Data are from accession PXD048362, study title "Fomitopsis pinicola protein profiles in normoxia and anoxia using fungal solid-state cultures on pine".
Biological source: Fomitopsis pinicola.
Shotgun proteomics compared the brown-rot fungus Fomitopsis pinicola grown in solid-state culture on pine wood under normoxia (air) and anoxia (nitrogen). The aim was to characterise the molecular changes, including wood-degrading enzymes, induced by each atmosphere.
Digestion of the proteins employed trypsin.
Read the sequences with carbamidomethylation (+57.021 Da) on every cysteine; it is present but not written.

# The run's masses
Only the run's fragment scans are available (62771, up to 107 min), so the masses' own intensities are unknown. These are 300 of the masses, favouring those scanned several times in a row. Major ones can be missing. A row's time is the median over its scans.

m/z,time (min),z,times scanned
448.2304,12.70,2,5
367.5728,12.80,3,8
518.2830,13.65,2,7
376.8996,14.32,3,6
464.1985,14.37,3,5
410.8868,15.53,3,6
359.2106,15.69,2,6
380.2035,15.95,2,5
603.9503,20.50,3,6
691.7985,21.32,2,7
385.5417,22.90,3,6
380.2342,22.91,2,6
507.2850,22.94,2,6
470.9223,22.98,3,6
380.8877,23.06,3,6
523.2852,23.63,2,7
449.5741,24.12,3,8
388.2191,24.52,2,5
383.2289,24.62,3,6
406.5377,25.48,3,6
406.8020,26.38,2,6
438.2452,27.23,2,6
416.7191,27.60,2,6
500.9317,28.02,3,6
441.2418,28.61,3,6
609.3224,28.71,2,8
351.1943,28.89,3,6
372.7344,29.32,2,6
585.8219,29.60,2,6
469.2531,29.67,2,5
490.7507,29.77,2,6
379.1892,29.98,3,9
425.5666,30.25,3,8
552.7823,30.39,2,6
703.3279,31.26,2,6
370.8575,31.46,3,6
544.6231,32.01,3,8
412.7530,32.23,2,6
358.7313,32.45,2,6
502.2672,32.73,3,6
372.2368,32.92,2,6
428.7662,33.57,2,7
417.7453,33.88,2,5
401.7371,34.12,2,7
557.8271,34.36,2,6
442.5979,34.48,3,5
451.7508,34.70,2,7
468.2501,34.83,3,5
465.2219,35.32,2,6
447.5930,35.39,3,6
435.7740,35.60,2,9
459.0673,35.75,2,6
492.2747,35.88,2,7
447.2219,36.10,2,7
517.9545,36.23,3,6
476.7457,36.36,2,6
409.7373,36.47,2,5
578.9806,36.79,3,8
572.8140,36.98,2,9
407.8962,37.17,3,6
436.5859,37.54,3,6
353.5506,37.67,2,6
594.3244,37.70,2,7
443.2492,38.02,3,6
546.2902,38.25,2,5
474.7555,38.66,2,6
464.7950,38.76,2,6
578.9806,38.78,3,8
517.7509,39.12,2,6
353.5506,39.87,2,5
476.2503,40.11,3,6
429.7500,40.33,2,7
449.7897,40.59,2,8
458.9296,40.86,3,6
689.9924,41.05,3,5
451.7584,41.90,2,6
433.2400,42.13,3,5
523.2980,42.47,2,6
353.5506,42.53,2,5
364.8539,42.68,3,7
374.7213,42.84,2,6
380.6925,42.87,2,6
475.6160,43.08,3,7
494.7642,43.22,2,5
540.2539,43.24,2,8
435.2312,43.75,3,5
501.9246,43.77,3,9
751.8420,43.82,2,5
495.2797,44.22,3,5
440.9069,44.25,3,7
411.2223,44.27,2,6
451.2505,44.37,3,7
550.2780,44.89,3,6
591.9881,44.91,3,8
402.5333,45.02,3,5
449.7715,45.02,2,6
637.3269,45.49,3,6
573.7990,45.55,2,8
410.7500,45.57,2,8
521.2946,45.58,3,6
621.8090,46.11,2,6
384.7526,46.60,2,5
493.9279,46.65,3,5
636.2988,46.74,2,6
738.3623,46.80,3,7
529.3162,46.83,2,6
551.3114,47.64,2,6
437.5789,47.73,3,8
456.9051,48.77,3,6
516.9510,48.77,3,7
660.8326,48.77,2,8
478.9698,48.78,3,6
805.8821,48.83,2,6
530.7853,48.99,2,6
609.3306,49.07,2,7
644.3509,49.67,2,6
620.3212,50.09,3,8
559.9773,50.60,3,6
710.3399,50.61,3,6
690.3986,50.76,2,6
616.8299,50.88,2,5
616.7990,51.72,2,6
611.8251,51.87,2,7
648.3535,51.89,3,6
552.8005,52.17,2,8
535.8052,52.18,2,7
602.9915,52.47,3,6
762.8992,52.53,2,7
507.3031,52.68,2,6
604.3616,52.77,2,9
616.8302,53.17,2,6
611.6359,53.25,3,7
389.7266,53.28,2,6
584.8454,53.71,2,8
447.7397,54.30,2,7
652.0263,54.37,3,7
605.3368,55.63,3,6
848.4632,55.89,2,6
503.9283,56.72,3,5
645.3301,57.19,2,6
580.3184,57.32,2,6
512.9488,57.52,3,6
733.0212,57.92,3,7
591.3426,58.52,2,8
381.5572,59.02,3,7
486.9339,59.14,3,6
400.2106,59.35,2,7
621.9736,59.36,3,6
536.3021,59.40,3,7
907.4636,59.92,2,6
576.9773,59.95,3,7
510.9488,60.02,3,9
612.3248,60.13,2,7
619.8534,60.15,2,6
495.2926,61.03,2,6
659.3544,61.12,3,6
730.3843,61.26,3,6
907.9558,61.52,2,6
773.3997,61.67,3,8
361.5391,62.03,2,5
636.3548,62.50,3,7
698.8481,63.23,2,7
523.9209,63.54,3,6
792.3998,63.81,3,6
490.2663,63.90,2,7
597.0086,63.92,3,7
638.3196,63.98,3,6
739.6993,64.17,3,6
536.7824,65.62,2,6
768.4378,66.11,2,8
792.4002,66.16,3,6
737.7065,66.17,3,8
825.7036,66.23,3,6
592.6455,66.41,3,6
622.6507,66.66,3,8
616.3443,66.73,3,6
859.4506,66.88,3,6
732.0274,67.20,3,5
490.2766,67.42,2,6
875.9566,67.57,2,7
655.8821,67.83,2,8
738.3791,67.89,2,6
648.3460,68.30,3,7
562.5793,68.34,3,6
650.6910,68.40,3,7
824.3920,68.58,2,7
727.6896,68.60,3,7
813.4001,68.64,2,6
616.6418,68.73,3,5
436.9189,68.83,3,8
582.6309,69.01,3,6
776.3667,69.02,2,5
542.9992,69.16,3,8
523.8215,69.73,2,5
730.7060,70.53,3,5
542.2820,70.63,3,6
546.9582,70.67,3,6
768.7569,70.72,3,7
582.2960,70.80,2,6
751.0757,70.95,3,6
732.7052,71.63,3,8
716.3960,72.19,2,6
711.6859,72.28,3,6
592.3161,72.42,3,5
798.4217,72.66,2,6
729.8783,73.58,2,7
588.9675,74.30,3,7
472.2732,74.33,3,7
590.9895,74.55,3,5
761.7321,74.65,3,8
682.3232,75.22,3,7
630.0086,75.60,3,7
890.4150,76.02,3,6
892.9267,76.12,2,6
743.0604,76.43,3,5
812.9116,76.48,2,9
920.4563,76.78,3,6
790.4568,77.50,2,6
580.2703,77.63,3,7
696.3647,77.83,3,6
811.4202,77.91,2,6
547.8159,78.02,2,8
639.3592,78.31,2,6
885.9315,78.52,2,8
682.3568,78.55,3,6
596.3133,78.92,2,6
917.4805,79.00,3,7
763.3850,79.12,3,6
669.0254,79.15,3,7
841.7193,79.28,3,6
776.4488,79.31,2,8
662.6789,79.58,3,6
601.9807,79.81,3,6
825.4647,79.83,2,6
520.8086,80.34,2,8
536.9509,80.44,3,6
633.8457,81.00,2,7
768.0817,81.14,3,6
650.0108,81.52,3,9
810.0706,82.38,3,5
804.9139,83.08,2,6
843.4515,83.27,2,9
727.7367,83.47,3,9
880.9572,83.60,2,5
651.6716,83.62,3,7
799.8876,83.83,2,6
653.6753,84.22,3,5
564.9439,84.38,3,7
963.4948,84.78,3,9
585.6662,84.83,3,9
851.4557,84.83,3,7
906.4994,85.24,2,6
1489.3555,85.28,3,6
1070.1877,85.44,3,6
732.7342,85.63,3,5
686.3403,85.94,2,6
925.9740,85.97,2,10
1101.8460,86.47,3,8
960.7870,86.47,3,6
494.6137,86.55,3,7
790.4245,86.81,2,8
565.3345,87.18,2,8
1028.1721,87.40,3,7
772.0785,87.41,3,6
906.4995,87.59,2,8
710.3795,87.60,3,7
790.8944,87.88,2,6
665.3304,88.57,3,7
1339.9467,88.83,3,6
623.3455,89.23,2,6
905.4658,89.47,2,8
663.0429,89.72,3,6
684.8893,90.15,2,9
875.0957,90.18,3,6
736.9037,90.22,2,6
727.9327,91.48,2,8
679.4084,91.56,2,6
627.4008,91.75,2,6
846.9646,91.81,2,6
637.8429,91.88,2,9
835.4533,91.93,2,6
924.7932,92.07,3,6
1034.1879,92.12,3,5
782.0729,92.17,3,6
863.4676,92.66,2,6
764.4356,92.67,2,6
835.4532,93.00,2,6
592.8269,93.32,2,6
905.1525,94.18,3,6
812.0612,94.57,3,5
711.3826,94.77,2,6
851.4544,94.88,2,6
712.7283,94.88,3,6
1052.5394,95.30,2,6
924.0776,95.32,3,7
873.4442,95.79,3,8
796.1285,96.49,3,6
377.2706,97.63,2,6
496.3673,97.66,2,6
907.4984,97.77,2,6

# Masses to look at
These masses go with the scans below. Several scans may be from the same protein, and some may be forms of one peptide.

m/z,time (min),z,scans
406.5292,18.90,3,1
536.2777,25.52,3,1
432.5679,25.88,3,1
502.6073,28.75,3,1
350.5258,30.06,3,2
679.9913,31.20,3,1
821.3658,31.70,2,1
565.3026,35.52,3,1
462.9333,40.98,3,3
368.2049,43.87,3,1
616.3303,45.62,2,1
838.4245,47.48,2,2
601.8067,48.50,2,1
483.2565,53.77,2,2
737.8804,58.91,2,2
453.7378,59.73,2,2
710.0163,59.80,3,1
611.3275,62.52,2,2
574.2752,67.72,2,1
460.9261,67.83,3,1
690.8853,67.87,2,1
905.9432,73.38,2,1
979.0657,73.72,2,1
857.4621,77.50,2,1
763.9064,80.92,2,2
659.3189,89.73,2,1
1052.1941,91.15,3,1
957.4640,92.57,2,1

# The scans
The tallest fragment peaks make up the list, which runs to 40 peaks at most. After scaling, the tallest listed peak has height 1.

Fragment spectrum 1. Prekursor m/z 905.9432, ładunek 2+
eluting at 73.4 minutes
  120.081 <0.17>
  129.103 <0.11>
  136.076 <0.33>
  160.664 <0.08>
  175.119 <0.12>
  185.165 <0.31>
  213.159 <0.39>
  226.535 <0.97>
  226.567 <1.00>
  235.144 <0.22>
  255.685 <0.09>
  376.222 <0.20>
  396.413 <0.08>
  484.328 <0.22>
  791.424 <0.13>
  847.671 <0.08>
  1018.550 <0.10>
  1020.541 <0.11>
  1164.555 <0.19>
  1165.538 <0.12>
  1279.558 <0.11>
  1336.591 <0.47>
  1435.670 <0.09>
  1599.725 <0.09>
Proposed sequence: VIYVGDGSNDFCPVLR
Probability: 99%
Protein: Phosphatase phospho-type (FOMPIDRAFT_1045665, S8FV23, Fomitopsis schrenkii)
Peak identities: immonium F = 120.081 | immonium Y = 136.076 | y1 = 175.119 | a2 = 185.165 | b2 = 213.159 | b3 = 376.222 | y4 = 484.328 | y6 = 791.424 | y10 = 1164.555 | y11 = 1279.558 | y12 = 1336.591 | y13 = 1435.670

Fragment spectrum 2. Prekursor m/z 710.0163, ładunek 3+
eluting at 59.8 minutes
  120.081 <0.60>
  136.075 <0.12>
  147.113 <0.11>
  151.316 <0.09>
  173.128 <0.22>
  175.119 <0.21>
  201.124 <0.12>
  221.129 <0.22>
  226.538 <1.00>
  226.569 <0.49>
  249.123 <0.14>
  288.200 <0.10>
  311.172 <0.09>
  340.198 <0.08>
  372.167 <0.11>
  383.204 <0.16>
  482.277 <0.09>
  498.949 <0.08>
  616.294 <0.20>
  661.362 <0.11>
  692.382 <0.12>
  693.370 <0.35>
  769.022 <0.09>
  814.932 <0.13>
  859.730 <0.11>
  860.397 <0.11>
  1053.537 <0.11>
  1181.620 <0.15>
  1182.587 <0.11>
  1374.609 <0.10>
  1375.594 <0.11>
Proposed sequence: SLFLVGHPSDGSAVQDDDLR
Probability: 85%
Alternatives: anything else, 15%
Protein: SNF5-domain-containing protein (DAEQUDRAFT_718508, A0A165L9H8, Daedalea quercina)
Peak identities: immonium F = 120.081 | a2 = 173.128 | y1 = 175.119 | b2 = 201.124 | y2 = 288.200 | y6-H2O(2+) = 372.167 | y7 = 860.397 | b10 = 1053.537 | y13 = 1374.609

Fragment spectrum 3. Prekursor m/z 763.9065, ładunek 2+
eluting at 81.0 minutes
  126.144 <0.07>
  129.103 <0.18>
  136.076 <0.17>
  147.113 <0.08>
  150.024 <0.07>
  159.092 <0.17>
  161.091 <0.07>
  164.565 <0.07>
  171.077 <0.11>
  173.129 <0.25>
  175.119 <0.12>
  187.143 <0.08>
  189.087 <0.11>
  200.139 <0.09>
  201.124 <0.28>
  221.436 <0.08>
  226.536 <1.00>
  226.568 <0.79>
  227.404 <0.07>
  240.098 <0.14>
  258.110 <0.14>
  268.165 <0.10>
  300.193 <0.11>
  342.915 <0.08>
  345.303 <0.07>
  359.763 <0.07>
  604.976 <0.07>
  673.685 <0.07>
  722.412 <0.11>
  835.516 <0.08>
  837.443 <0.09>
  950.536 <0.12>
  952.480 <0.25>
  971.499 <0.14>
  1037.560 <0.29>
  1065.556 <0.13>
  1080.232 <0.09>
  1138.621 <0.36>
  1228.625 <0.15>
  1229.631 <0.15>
Proposed sequence: STSLTSDLTVFVTR
Probability: 99%
Protein: L-aminoadipate-semialdehyde dehydrogenase (FOMPIDRAFT_1166520, S8FG71, Fomitopsis schrenkii)
Peak identities: a2 = 161.091 | b2-H2O = 171.077 | y1 = 175.119 | b2 = 189.087 | b3-H2O = 258.110 | y6 = 722.412 | y7 = 835.516 | y8 = 950.536 | y9 = 1037.560 | y10 = 1138.621
Apparently also in the isolation window: SLVYLDADTLVYR (2+, m/z 764.41): b2 = 201.124 | b3 = 300.193 | y7 = 837.443 | y8 = 952.480 | y9 = 1065.556 | y10 = 1228.625

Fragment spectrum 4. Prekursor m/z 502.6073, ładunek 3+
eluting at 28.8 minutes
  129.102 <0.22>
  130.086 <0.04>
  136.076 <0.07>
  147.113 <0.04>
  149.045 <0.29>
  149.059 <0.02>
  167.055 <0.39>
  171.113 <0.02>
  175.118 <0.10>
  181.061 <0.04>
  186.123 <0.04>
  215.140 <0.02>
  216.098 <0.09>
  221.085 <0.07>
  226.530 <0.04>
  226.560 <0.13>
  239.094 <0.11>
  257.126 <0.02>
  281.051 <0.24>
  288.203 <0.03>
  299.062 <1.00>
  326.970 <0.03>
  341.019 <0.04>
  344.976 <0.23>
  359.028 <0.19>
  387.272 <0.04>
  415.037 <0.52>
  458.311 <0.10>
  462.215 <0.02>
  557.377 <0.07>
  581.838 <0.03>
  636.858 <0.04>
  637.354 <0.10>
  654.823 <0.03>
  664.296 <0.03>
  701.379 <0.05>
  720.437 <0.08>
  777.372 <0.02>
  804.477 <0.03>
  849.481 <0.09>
Proposed sequence: SQQGAGKEYVAVLR
Probability: 99%
Protein: H/ACA ribonucleoprotein complex subunit CBF5 (FOMPIDRAFT_1046070, S8EGJ8, Fomitopsis schrenkii)
Peak identities: immonium Y = 136.076 | y1 = 175.118 | b2 = 216.098 | y2 = 288.203 | y3 = 387.272 | y4 = 458.311 | y5 = 557.377 | y11(2+) = 581.838 | y12-H2O(2+) = 636.858 | y12-NH3(2+) = 637.354 | y13-NH3(2+) = 701.379 | y6 = 720.437 | y7 = 849.481

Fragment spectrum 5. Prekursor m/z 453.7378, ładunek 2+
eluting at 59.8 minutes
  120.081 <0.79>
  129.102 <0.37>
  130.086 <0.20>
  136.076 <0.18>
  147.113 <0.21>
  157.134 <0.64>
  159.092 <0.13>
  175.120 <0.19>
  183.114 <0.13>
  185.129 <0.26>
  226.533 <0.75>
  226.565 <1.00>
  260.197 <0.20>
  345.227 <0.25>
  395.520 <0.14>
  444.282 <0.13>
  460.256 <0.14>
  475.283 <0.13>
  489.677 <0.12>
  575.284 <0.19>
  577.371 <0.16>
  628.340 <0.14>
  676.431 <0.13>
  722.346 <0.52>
Proposed sequence: ALFDDLGR
Probability: 99%
Protein: Aldehyde dehydrogenase (FOMPIDRAFT_1033370, S8DP86, Fomitopsis schrenkii)
Peak identities: immonium F = 120.081 | a2 = 157.134 | y1 = 175.120 | b2 = 185.129 | y3 = 345.227 | y4 = 460.256 | y5 = 575.284 | y6 = 722.346

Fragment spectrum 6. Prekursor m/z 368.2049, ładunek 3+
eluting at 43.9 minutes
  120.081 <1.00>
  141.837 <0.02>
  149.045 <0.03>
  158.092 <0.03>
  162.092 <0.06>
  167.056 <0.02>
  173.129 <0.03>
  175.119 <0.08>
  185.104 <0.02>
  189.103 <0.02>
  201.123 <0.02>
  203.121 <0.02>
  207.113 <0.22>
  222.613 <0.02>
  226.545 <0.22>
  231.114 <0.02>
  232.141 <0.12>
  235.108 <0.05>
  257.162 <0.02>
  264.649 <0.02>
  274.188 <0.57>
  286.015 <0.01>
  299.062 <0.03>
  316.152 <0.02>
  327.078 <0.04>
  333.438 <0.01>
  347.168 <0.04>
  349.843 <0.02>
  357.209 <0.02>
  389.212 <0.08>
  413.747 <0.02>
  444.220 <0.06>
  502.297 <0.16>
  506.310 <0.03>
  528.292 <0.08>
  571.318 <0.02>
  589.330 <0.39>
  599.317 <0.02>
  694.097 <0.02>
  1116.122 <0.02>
Proposed sequence: EFIRIPDGR
Probability: 99%
Protein: glutamate--tRNA ligase (DAEQUDRAFT_778628, A0A165RZP8, Daedalea quercina)
Peak identities: immonium F = 120.081 | y1-NH3 = 158.092 | y1 = 175.119 | y4(2+) = 222.613 | y2 = 232.141 | b4-H2O(2+) = 264.649 | y3 = 347.168 | y6(2+) = 357.209 | y7(2+) = 413.747 | y4 = 444.220 | b4-H2O = 528.292

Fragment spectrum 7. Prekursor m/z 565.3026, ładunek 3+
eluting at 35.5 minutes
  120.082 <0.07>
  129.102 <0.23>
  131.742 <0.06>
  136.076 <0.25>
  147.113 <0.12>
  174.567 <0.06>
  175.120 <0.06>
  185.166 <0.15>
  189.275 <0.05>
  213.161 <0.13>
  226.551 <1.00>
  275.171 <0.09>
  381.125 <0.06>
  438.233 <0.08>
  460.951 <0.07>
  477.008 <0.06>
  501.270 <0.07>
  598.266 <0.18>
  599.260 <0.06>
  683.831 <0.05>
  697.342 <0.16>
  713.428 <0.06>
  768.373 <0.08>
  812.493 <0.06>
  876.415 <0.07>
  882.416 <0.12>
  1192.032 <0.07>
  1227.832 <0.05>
Proposed sequence: IVVKDSAVNAVCYGAK
Probability: 99%
Protein: H/ACA ribonucleoprotein complex subunit CBF5 (FOMPIDRAFT_1046070, S8EGJ8, Fomitopsis schrenkii)
Peak identities: y1-H2O = 129.102 | immonium Y = 136.076 | y1 = 147.113 | a2 = 185.166 | b2 = 213.161 | y3 = 275.171 | int CYG = 381.125 | y4 = 438.233 | y5 = 598.266 | y6 = 697.342 | b7 = 713.428 | y7 = 768.373 | b8 = 812.493 | y8 = 882.416

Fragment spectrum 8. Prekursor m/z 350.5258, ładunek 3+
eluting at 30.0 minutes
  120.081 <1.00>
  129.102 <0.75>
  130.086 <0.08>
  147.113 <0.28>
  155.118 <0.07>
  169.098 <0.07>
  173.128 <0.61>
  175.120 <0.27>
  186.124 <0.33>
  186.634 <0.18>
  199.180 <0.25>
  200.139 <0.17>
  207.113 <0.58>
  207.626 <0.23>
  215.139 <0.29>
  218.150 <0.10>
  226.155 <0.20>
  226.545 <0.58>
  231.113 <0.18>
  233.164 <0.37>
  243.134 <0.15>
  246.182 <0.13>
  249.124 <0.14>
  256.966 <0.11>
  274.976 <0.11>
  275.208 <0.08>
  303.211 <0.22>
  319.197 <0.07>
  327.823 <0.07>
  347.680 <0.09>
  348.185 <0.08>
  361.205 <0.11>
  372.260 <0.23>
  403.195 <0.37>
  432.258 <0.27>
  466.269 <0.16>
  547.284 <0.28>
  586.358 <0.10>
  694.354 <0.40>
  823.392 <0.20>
Proposed sequence: LLEFDEKR
Probability: 99%
Protein: H/ACA ribonucleoprotein complex subunit CBF5 (FOMPIDRAFT_1046070, S8EGJ8, Fomitopsis schrenkii)
Peak identities: immonium F = 120.081 | y1 = 175.120 | a2 = 199.180 | y3-H2O(2+) = 207.626 | y2 = 303.211 | y5(2+) = 347.680 | y6-H2O(2+) = 403.195 | y3 = 432.258 | y4 = 547.284 | y5 = 694.354 | y6 = 823.392

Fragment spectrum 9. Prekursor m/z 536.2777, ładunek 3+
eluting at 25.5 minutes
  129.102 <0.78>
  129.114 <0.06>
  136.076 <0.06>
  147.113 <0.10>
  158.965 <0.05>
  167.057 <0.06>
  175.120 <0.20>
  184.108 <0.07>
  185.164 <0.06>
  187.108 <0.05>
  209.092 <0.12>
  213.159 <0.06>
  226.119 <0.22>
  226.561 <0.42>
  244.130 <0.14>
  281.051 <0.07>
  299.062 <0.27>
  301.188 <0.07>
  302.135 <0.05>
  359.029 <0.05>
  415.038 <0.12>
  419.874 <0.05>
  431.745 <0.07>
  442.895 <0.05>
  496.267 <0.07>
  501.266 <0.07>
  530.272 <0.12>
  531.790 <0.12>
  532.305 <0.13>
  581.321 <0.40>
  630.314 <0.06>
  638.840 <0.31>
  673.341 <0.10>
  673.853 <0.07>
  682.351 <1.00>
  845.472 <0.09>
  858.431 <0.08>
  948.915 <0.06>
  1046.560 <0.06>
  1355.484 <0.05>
Proposed sequence: DKSDVAESSRPLFR
Probability: 99%
Protein: L-aminoadipate-semialdehyde dehydrogenase (FOMPIDRAFT_1166520, S8FG71, Fomitopsis schrenkii)
Peak identities: immonium R = 129.114 | y1 = 175.120 | b2-H2O = 226.119 | b2 = 244.130 | int SDV = 302.135 | y7(2+) = 431.745 | y8(2+) = 496.267 | prec-H2O(3+) = 530.272 | y9(2+) = 531.790 | y10(2+) = 581.321 | y11-NH3(2+) = 630.314 | y11(2+) = 638.840 | y12-H2O(2+) = 673.341 | y12(2+) = 682.351 | y7-NH3 = 845.472

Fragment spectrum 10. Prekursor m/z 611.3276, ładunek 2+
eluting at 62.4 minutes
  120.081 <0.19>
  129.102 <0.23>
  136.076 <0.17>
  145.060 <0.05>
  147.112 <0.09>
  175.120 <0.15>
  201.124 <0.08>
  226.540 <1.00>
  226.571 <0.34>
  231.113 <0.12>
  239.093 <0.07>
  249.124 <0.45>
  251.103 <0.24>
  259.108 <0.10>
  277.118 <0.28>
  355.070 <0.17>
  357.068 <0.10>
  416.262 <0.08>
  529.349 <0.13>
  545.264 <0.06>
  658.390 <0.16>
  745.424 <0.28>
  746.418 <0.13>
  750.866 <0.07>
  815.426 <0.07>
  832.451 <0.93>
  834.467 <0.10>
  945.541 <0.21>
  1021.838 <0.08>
Proposed sequence: EFISSELQIR
Probability: 99%
Protein: L-aminoadipate-semialdehyde dehydrogenase (FOMPIDRAFT_1166520, S8FG71, Fomitopsis schrenkii)
Peak identities: immonium F = 120.081 | y1 = 175.120 | int IS = 201.124 | a2 = 249.124 | b2-H2O = 259.108 | b2 = 277.118 | y3 = 416.262 | y4 = 529.349 | y5 = 658.390 | y6 = 745.424 | y7-NH3 = 815.426 | y7 = 832.451 | y8 = 945.541

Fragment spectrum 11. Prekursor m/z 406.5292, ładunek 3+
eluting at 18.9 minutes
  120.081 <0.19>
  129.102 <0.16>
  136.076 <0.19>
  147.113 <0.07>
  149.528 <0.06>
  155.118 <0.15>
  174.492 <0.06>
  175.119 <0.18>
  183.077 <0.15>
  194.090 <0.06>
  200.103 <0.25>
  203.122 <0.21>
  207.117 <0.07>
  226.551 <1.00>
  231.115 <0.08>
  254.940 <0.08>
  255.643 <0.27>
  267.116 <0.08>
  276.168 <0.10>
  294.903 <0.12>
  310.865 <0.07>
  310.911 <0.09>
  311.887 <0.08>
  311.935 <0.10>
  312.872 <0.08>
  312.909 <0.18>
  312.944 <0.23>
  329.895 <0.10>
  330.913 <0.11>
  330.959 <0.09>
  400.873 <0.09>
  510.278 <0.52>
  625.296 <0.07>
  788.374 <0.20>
Proposed sequence: AQVMYDPHTR
Probability: 99%
Protein: RRM domain-containing protein (FOMPIDRAFT_1127661, S8E339, Fomitopsis schrenkii)
Peak identities: immonium Y = 136.076 | y1 = 175.119 | b2-NH3 = 183.077 | b2 = 200.103 | y3(2+) = 207.117 | y4(2+) = 255.643 | y2 = 276.168 | y4 = 510.278 | y5 = 625.296 | y6 = 788.374

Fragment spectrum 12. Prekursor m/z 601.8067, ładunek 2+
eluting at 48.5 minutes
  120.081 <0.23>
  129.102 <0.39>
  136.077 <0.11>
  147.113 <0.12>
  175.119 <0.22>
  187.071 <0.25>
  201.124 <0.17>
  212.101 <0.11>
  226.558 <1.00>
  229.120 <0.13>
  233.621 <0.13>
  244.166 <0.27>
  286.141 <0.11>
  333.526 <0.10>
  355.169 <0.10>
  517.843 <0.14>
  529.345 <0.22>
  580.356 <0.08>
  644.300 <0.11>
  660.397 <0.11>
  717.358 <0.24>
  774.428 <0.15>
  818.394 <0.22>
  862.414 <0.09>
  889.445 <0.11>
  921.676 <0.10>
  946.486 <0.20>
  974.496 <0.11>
Proposed sequence: IDGVTPAEWSK
Probability: 95%
Protein: H/ACA ribonucleoprotein complex subunit CBF5 (FOMPIDRAFT_1046070, S8EGJ8, Fomitopsis schrenkii)
Peak identities: y1-H2O = 129.102 | y1 = 147.113 | a2 = 201.124 | b2 = 229.120 | b3 = 286.141 | y6 = 717.358 | y9 = 974.496

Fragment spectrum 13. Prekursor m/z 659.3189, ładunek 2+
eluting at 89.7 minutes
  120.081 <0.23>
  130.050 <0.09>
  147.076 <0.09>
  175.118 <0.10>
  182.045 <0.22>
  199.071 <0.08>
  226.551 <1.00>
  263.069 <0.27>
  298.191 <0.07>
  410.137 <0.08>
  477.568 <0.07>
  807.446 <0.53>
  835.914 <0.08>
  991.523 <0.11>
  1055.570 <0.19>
Proposed sequence: DM(ox)FTPLFFGAR
Probability: 90%
Protein: L-aminoadipate-semialdehyde dehydrogenase (FOMPIDRAFT_1166520, S8FG71, Fomitopsis schrenkii)
Peak identities: immonium F = 120.081 | y1 = 175.118 | b2-CH4SO = 199.071 | b2 = 263.069 | b3 = 410.137 | y7 = 807.446 | y9 = 1055.570

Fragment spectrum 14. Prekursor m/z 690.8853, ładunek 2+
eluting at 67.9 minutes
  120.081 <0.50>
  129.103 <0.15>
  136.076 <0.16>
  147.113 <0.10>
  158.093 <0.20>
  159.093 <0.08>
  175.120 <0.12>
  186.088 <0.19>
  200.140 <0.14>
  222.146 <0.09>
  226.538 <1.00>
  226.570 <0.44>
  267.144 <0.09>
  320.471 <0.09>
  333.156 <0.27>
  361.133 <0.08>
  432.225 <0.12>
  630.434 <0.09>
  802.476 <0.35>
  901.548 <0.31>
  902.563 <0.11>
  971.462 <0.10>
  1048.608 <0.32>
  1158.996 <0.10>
Proposed sequence: NAFFVGDILTKR
Probability: 99%
Protein: L-aminoadipate-semialdehyde dehydrogenase (FOMPIDRAFT_1166520, S8FG71, Fomitopsis schrenkii)
Peak identities: immonium F = 120.081 | a2 = 158.093 | y1 = 175.120 | b2 = 186.088 | b3 = 333.156 | y5 = 630.434 | y7 = 802.476 | y8 = 901.548 | y9 = 1048.608

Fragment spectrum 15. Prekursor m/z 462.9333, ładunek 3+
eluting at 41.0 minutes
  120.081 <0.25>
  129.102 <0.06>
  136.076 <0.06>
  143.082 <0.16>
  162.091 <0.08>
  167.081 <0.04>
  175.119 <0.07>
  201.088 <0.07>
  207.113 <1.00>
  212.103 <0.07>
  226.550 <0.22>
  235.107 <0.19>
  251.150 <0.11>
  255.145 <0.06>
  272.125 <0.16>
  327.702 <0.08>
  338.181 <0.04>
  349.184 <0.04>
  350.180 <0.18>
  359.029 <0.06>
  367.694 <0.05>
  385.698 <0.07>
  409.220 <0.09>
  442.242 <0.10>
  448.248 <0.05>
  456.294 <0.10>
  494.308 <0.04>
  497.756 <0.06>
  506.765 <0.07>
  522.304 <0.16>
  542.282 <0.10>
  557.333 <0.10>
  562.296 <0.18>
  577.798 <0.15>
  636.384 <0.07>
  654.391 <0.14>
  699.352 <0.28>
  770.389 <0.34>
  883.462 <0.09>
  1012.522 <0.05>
Proposed sequence: LHSALPNPTALPR
Probability: 99%
Protein: H/ACA ribonucleoprotein complex subunit CBF5 (FOMPIDRAFT_1046070, S8EGJ8, Fomitopsis schrenkii)
Peak identities: y1 = 175.119 | b2 = 251.150 | y2-NH3 = 255.145 | y6(2+) = 327.702 | b3 = 338.181 | b4 = 409.220 | y4 = 456.294 | a5 = 494.308 | b5 = 522.304 | y6-H2O = 636.384 | y6 = 654.391

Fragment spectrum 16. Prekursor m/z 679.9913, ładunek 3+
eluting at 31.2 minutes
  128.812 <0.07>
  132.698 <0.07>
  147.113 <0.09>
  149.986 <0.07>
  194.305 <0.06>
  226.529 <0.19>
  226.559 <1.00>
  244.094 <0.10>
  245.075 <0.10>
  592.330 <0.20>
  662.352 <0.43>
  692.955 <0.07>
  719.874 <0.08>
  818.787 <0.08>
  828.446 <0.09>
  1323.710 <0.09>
Proposed sequence: GGEDGGQNPGNNLHVSGLSTK
Probability: 90%
Protein: RRM domain-containing protein (FOMPIDRAFT_1127661, S8E339, Fomitopsis schrenkii)
Peak identities: y1 = 147.113 | b3 = 244.094 | y6 = 592.330 | y13(2+) = 662.352 | y8 = 828.446 | y13 = 1323.710

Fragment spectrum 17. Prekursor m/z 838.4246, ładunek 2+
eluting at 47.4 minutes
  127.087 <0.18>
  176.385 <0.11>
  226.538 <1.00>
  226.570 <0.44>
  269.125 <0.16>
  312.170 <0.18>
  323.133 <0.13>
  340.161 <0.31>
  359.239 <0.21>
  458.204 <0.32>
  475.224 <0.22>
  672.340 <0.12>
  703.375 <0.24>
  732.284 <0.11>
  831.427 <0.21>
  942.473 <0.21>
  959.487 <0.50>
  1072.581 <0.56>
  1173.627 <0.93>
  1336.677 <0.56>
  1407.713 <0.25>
Proposed sequence: GPNPHTIQQTQDALR
Probability: 90%
Protein: T-complex protein 1 subunit zeta (DAEQUDRAFT_751814, A0A165NMP3, Daedalea quercina)
Peak identities: a2 = 127.087 | b3 = 269.125 | y3 = 359.239 | y6 = 703.375 | y7 = 831.427 | y8-NH3 = 942.473 | y8 = 959.487 | y9 = 1072.581 | y10 = 1173.627 | y12 = 1407.713

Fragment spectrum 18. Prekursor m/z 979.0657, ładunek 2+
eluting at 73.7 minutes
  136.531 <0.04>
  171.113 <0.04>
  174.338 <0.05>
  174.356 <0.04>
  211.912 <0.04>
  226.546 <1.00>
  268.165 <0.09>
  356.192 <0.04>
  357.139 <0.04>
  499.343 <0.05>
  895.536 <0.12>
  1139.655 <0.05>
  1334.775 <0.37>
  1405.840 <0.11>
Proposed sequence: VAANPVAPVGSVPLLTPAQR
Probability: 90%
Protein: L-aminoadipate-semialdehyde dehydrogenase (FOMPIDRAFT_1166520, S8FG71, Fomitopsis schrenkii)
Peak identities: b2 = 171.113 | int PVA = 268.165 | b4 = 356.192 | y8 = 895.536 | y13 = 1334.775

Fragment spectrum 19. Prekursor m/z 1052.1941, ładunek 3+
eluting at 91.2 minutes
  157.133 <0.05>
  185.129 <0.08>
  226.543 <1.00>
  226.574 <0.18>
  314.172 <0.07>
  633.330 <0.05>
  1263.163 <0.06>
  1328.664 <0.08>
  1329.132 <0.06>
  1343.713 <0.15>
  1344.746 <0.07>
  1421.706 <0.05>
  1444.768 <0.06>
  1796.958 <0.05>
Proposed sequence: LAEWMADNEVTVTHLTPAMGQLLSAQATR
Probability: 60%
Alternatives: anything else, 40%
Protein: L-aminoadipate-semialdehyde dehydrogenase (FOMPIDRAFT_1166520, S8FG71, Fomitopsis schrenkii), if the peptide is right
Peak identities: a2 = 157.133 | b2 = 185.129 | b3 = 314.172 | y6 = 633.330 | y13 = 1343.713 | y14 = 1444.768

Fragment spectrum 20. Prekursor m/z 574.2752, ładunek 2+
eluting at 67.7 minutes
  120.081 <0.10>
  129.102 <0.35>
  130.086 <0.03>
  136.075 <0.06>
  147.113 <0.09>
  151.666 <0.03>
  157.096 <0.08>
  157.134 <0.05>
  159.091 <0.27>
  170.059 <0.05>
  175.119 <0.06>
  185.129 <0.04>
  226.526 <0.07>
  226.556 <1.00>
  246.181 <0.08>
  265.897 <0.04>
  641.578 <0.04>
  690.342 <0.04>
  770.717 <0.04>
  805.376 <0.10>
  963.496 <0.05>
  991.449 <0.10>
Proposed sequence: GVWDEEWVK
Probability: 99%
Protein: L-aminoadipate-semialdehyde dehydrogenase (FOMPIDRAFT_1166520, S8FG71, Fomitopsis schrenkii)
Peak identities: a2 = 129.102 | y1-NH3 = 130.086 | y1 = 147.113 | b2 = 157.096 | immonium W = 159.091 | y2 = 246.181 | y5 = 690.342 | y6 = 805.376 | y7 = 991.449

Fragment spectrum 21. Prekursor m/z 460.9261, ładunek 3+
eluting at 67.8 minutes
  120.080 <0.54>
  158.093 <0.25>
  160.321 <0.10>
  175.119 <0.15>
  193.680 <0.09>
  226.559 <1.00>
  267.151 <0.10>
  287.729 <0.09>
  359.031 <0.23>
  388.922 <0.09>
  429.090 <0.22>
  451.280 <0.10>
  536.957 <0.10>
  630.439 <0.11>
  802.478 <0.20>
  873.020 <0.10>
The same neutral mass as scan 14, at another charge and at about the same time. Recurring here: that scan's y1, y5 and y7.
Proposed sequence: NAFFVGDILTKR
Probability: 90%
Protein: L-aminoadipate-semialdehyde dehydrogenase (FOMPIDRAFT_1166520, S8FG71, Fomitopsis schrenkii)
Peak identities: immonium F = 120.080 | a2 = 158.093 | y1 = 175.119 | y8(2+) = 451.280 | y5 = 630.439 | y7 = 802.478

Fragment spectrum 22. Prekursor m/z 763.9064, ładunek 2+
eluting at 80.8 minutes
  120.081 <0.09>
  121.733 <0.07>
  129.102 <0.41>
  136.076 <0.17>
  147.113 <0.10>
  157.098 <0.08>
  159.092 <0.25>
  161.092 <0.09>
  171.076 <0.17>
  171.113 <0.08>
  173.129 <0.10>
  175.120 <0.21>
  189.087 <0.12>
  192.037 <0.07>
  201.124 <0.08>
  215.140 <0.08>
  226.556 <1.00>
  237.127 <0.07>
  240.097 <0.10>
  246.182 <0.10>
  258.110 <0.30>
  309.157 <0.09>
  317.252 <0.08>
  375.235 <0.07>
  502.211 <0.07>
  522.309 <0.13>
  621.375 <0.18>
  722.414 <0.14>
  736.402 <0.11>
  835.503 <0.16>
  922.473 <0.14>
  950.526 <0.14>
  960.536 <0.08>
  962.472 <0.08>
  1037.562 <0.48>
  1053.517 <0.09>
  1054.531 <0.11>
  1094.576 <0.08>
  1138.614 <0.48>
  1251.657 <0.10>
Same precursor as scan 3 and at about the same time. Recurring here: that scan's b2, y1, y6, y7, y8, y9 and y10.
Proposed sequence: STSLTSDLTVFVTR
Probability: 99%
Protein: L-aminoadipate-semialdehyde dehydrogenase (FOMPIDRAFT_1166520, S8FG71, Fomitopsis schrenkii)
Peak identities: immonium F = 120.081 | a2 = 161.092 | b2-H2O = 171.076 | int SL-CO = 173.129 | y1 = 175.120 | b2 = 189.087 | int SL = 201.124 | int LT = 215.140 | b3-H2O = 258.110 | y3 = 375.235 | y4 = 522.309 | y5 = 621.375 | y6 = 722.414 | y7 = 835.503 | y8 = 950.526 | y9 = 1037.562 | y10 = 1138.614 | b12 = 1251.657

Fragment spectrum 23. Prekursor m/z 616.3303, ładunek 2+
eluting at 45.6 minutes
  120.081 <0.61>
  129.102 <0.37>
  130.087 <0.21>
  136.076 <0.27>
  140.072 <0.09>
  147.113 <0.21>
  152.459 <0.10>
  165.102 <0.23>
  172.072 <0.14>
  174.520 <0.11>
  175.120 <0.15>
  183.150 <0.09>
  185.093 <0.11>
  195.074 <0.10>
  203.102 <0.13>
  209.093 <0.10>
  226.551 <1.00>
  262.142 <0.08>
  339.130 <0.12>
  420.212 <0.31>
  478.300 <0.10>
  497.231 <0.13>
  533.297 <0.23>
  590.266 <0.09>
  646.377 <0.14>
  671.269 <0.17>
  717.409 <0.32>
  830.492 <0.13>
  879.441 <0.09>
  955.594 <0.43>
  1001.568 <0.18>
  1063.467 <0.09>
Proposed sequence: ETGNLALIASDK
Probability: 99%
Protein: Aldehyde dehydrogenase (FOMPIDRAFT_1033370, S8DP86, Fomitopsis schrenkii)
Peak identities: y1-H2O = 129.102 | y1-NH3 = 130.087 | y1 = 147.113 | a2 = 203.102 | y2 = 262.142 | y4 = 420.212 | b5-H2O = 497.231 | y5 = 533.297 | y6 = 646.377 | y7 = 717.409 | y8 = 830.492 | y10 = 1001.568

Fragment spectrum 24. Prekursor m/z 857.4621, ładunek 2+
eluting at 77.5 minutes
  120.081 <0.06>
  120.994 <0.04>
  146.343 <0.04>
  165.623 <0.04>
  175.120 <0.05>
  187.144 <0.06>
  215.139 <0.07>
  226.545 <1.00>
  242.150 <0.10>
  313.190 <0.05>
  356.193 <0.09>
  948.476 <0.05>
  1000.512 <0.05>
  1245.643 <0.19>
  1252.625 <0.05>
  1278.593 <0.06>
Proposed sequence: LQNLPSISLPTDYPR
Probability: 90%
Protein: L-aminoadipate-semialdehyde dehydrogenase (FOMPIDRAFT_1166520, S8FG71, Fomitopsis schrenkii)
Peak identities: y1 = 175.120 | b2 = 242.150 | b3 = 356.193 | y8 = 948.476 | y11 = 1245.643

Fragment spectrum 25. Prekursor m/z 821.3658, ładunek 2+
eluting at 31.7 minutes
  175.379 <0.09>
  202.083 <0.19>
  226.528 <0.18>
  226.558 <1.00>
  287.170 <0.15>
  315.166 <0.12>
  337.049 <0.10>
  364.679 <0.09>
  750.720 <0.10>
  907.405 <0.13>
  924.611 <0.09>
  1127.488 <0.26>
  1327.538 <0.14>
Proposed sequence: SGGLAEGYSDADATAEK
Probability: 90%
Protein: L-aminoadipate-semialdehyde dehydrogenase (FOMPIDRAFT_1166520, S8FG71, Fomitopsis schrenkii)
Peak identities: b3 = 202.083 | a4 = 287.170 | b4 = 315.166 | y9 = 907.405 | y11 = 1127.488

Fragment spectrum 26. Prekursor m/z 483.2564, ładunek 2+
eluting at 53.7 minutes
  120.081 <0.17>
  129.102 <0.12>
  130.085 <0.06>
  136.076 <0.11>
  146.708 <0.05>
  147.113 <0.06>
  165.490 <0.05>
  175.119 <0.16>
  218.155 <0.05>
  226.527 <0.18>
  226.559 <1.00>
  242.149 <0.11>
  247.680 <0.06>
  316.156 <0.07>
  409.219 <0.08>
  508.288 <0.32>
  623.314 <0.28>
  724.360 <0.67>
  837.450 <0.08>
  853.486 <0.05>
Proposed sequence: GAITDVFSR
Probability: 99%
Protein: L-aminoadipate-semialdehyde dehydrogenase (FOMPIDRAFT_1166520, S8FG71, Fomitopsis schrenkii)
Peak identities: immonium F = 120.081 | y1 = 175.119 | b3 = 242.149 | y3 = 409.219 | y4 = 508.288 | y5 = 623.314 | y6 = 724.360 | y7 = 837.450

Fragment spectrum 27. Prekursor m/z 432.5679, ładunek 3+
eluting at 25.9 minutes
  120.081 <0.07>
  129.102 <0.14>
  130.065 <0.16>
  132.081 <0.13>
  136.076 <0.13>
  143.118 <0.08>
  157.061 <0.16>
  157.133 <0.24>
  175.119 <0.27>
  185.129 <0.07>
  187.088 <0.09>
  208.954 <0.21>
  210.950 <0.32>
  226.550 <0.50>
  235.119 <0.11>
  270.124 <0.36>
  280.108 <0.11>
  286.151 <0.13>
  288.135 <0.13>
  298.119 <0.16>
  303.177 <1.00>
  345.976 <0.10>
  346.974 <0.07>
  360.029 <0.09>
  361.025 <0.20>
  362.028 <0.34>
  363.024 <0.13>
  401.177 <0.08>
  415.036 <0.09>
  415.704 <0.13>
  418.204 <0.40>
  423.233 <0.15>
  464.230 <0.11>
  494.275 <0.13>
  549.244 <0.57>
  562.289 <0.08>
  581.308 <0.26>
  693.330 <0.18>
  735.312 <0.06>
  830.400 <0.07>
Proposed sequence: ALLAPHMAQTSR
Probability: 90%
Protein: L-aminoadipate-semialdehyde dehydrogenase (FOMPIDRAFT_1166520, S8FG71, Fomitopsis schrenkii)
Peak identities: a2 = 157.133 | y1 = 175.119 | b2 = 185.129 | y7(2+) = 415.704 | y8(2+) = 464.230 | y5 = 562.289 | y6 = 693.330 | y7 = 830.400

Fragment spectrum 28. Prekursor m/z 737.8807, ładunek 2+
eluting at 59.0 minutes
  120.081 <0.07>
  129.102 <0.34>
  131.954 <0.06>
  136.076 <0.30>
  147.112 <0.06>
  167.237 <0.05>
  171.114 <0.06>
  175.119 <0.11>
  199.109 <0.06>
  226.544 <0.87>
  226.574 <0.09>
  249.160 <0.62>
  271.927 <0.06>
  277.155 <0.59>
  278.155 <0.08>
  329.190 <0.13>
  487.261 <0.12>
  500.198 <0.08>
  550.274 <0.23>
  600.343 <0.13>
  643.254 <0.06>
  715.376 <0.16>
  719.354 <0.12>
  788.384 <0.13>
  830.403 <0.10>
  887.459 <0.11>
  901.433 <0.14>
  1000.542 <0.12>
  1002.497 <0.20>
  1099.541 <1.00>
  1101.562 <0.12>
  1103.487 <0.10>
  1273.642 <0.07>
Proposed sequence: LYVPTADDIGTPGR
Probability: 99%
Protein: L-aminoadipate-semialdehyde dehydrogenase (FOMPIDRAFT_1166520, S8FG71, Fomitopsis schrenkii)
Peak identities: immonium Y = 136.076 | int IG = 171.114 | y1 = 175.119 | int PT = 199.109 | a2 = 249.160 | b2 = 277.155 | y3 = 329.190 | y5 = 487.261 | int PTADD = 500.198 | y11(2+) = 550.274 | y6 = 600.343 | y7 = 715.376 | y8 = 830.403 | y9 = 901.433 | y10 = 1002.497 | y11 = 1099.541

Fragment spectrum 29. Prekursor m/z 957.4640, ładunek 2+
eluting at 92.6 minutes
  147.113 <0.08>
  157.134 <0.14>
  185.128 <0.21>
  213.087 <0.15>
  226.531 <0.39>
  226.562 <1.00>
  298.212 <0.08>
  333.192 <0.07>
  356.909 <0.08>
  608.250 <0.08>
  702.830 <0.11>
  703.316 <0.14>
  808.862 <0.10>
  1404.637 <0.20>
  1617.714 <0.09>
Proposed sequence: AILPDPTANLNWCDWK
Probability: 90%
Protein: L-aminoadipate-semialdehyde dehydrogenase (FOMPIDRAFT_1166520, S8FG71, Fomitopsis schrenkii)
Peak identities: y1 = 147.113 | a2 = 157.134 | b2 = 185.128 | b3 = 298.212 | y2 = 333.192 | y4 = 608.250 | y13(2+) = 808.862 | y11 = 1404.637

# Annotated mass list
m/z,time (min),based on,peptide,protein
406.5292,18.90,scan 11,AQVMYDPHTR,RRM domain-containing protein (S8E339)
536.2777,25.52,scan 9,DKSDVAESSRPLFR,L-aminoadipate-semialdehyde dehydrogenase (S8FG71)
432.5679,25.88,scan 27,ALLAPHMAQTSR,L-aminoadipate-semialdehyde dehydrogenase (S8FG71)
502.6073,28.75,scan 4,SQQGAGKEYVAVLR,H/ACA ribonucleoprotein complex subunit CBF5 (S8EGJ8)
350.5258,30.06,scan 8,LLEFDEKR,H/ACA ribonucleoprotein complex subunit CBF5 (S8EGJ8)
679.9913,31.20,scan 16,GGEDGGQNPGNNLHVSGLSTK,RRM domain-containing protein (S8E339)
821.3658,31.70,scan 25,SGGLAEGYSDADATAEK,L-aminoadipate-semialdehyde dehydrogenase (S8FG71)
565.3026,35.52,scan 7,IVVKDSAVNAVCYGAK,H/ACA ribonucleoprotein complex subunit CBF5 (S8EGJ8)
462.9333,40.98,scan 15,LHSALPNPTALPR,H/ACA ribonucleoprotein complex subunit CBF5 (S8EGJ8)
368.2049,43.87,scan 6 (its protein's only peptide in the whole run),EFIRIPDGR,glutamate--tRNA ligase (A0A165RZP8) (rests on one peptide)
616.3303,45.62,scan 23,ETGNLALIASDK,Aldehyde dehydrogenase (S8DP86)
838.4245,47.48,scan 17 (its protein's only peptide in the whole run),GPNPHTIQQTQDALR,T-complex protein 1 subunit zeta (A0A165NMP3) (rests on one peptide)
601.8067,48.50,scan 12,IDGVTPAEWSK,H/ACA ribonucleoprotein complex subunit CBF5 (S8EGJ8)
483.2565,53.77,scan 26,GAITDVFSR,L-aminoadipate-semialdehyde dehydrogenase (S8FG71)
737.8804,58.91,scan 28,LYVPTADDIGTPGR,L-aminoadipate-semialdehyde dehydrogenase (S8FG71)
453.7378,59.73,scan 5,ALFDDLGR,Aldehyde dehydrogenase (S8DP86)
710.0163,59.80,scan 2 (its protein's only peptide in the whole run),SLFLVGHPSDGSAVQDDDLR,SNF5-domain-containing protein (A0A165L9H8) (rests on one peptide)
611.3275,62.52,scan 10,EFISSELQIR,L-aminoadipate-semialdehyde dehydrogenase (S8FG71)
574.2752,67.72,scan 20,GVWDEEWVK,L-aminoadipate-semialdehyde dehydrogenase (S8FG71)
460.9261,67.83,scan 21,NAFFVGDILTKR,L-aminoadipate-semialdehyde dehydrogenase (S8FG71)
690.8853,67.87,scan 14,NAFFVGDILTKR,L-aminoadipate-semialdehyde dehydrogenase (S8FG71)
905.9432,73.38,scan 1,VIYVGDGSNDFCPVLR,Phosphatase phospho-type (S8FV23)
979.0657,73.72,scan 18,VAANPVAPVGSVPLLTPAQR,L-aminoadipate-semialdehyde dehydrogenase (S8FG71)
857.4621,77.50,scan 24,LQNLPSISLPTDYPR,L-aminoadipate-semialdehyde dehydrogenase (S8FG71)
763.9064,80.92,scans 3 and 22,STSLTSDLTVFVTR,L-aminoadipate-semialdehyde dehydrogenase (S8FG71)
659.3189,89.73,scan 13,DM(ox)FTPLFFGAR,L-aminoadipate-semialdehyde dehydrogenase (S8FG71)
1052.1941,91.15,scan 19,LAEWMADNEVTVTHLTPAMGQLLSAQATR (uncertain),"L-aminoadipate-semialdehyde dehydrogenase (S8FG71), if the peptide is right"
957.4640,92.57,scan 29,AILPDPTANLNWCDWK,L-aminoadipate-semialdehyde dehydrogenase (S8FG71)

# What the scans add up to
- Scans 3, 9, 10, 13, 14, 18, 20, 21, 22, 24, 25, 26, 27, 28 and 29: 13 peptides of L-aminoadipate-semialdehyde dehydrogenase (FOMPIDRAFT_1166520, S8FG71, Fomitopsis schrenkii). These scans cover residues 13-27, 152-165, 182-195, 238-282, 401-410, 512-536, 572-583, 667-683, 1060-1068 and 1358-1369 of its 1417 residues. Scan 19 may belong here too.
- Scans 4, 7, 8, 12 and 15: 5 peptides of H/ACA ribonucleoprotein complex subunit CBF5 (FOMPIDRAFT_1046070, S8EGJ8, Fomitopsis schrenkii). These scans cover residues 130-156, 189-196, 284-299 and 390-400 of its 518 residues.
- Scans 5 and 23: 2 peptides of Aldehyde dehydrogenase (FOMPIDRAFT_1033370, S8DP86, Fomitopsis schrenkii). These scans cover residues 56-63 and 289-300 of its 478 residues.
- Scans 11 and 16: 2 peptides of RRM domain-containing protein (FOMPIDRAFT_1127661, S8E339, Fomitopsis schrenkii). These scans cover residues 68-88 and 107-116 of its 259 residues.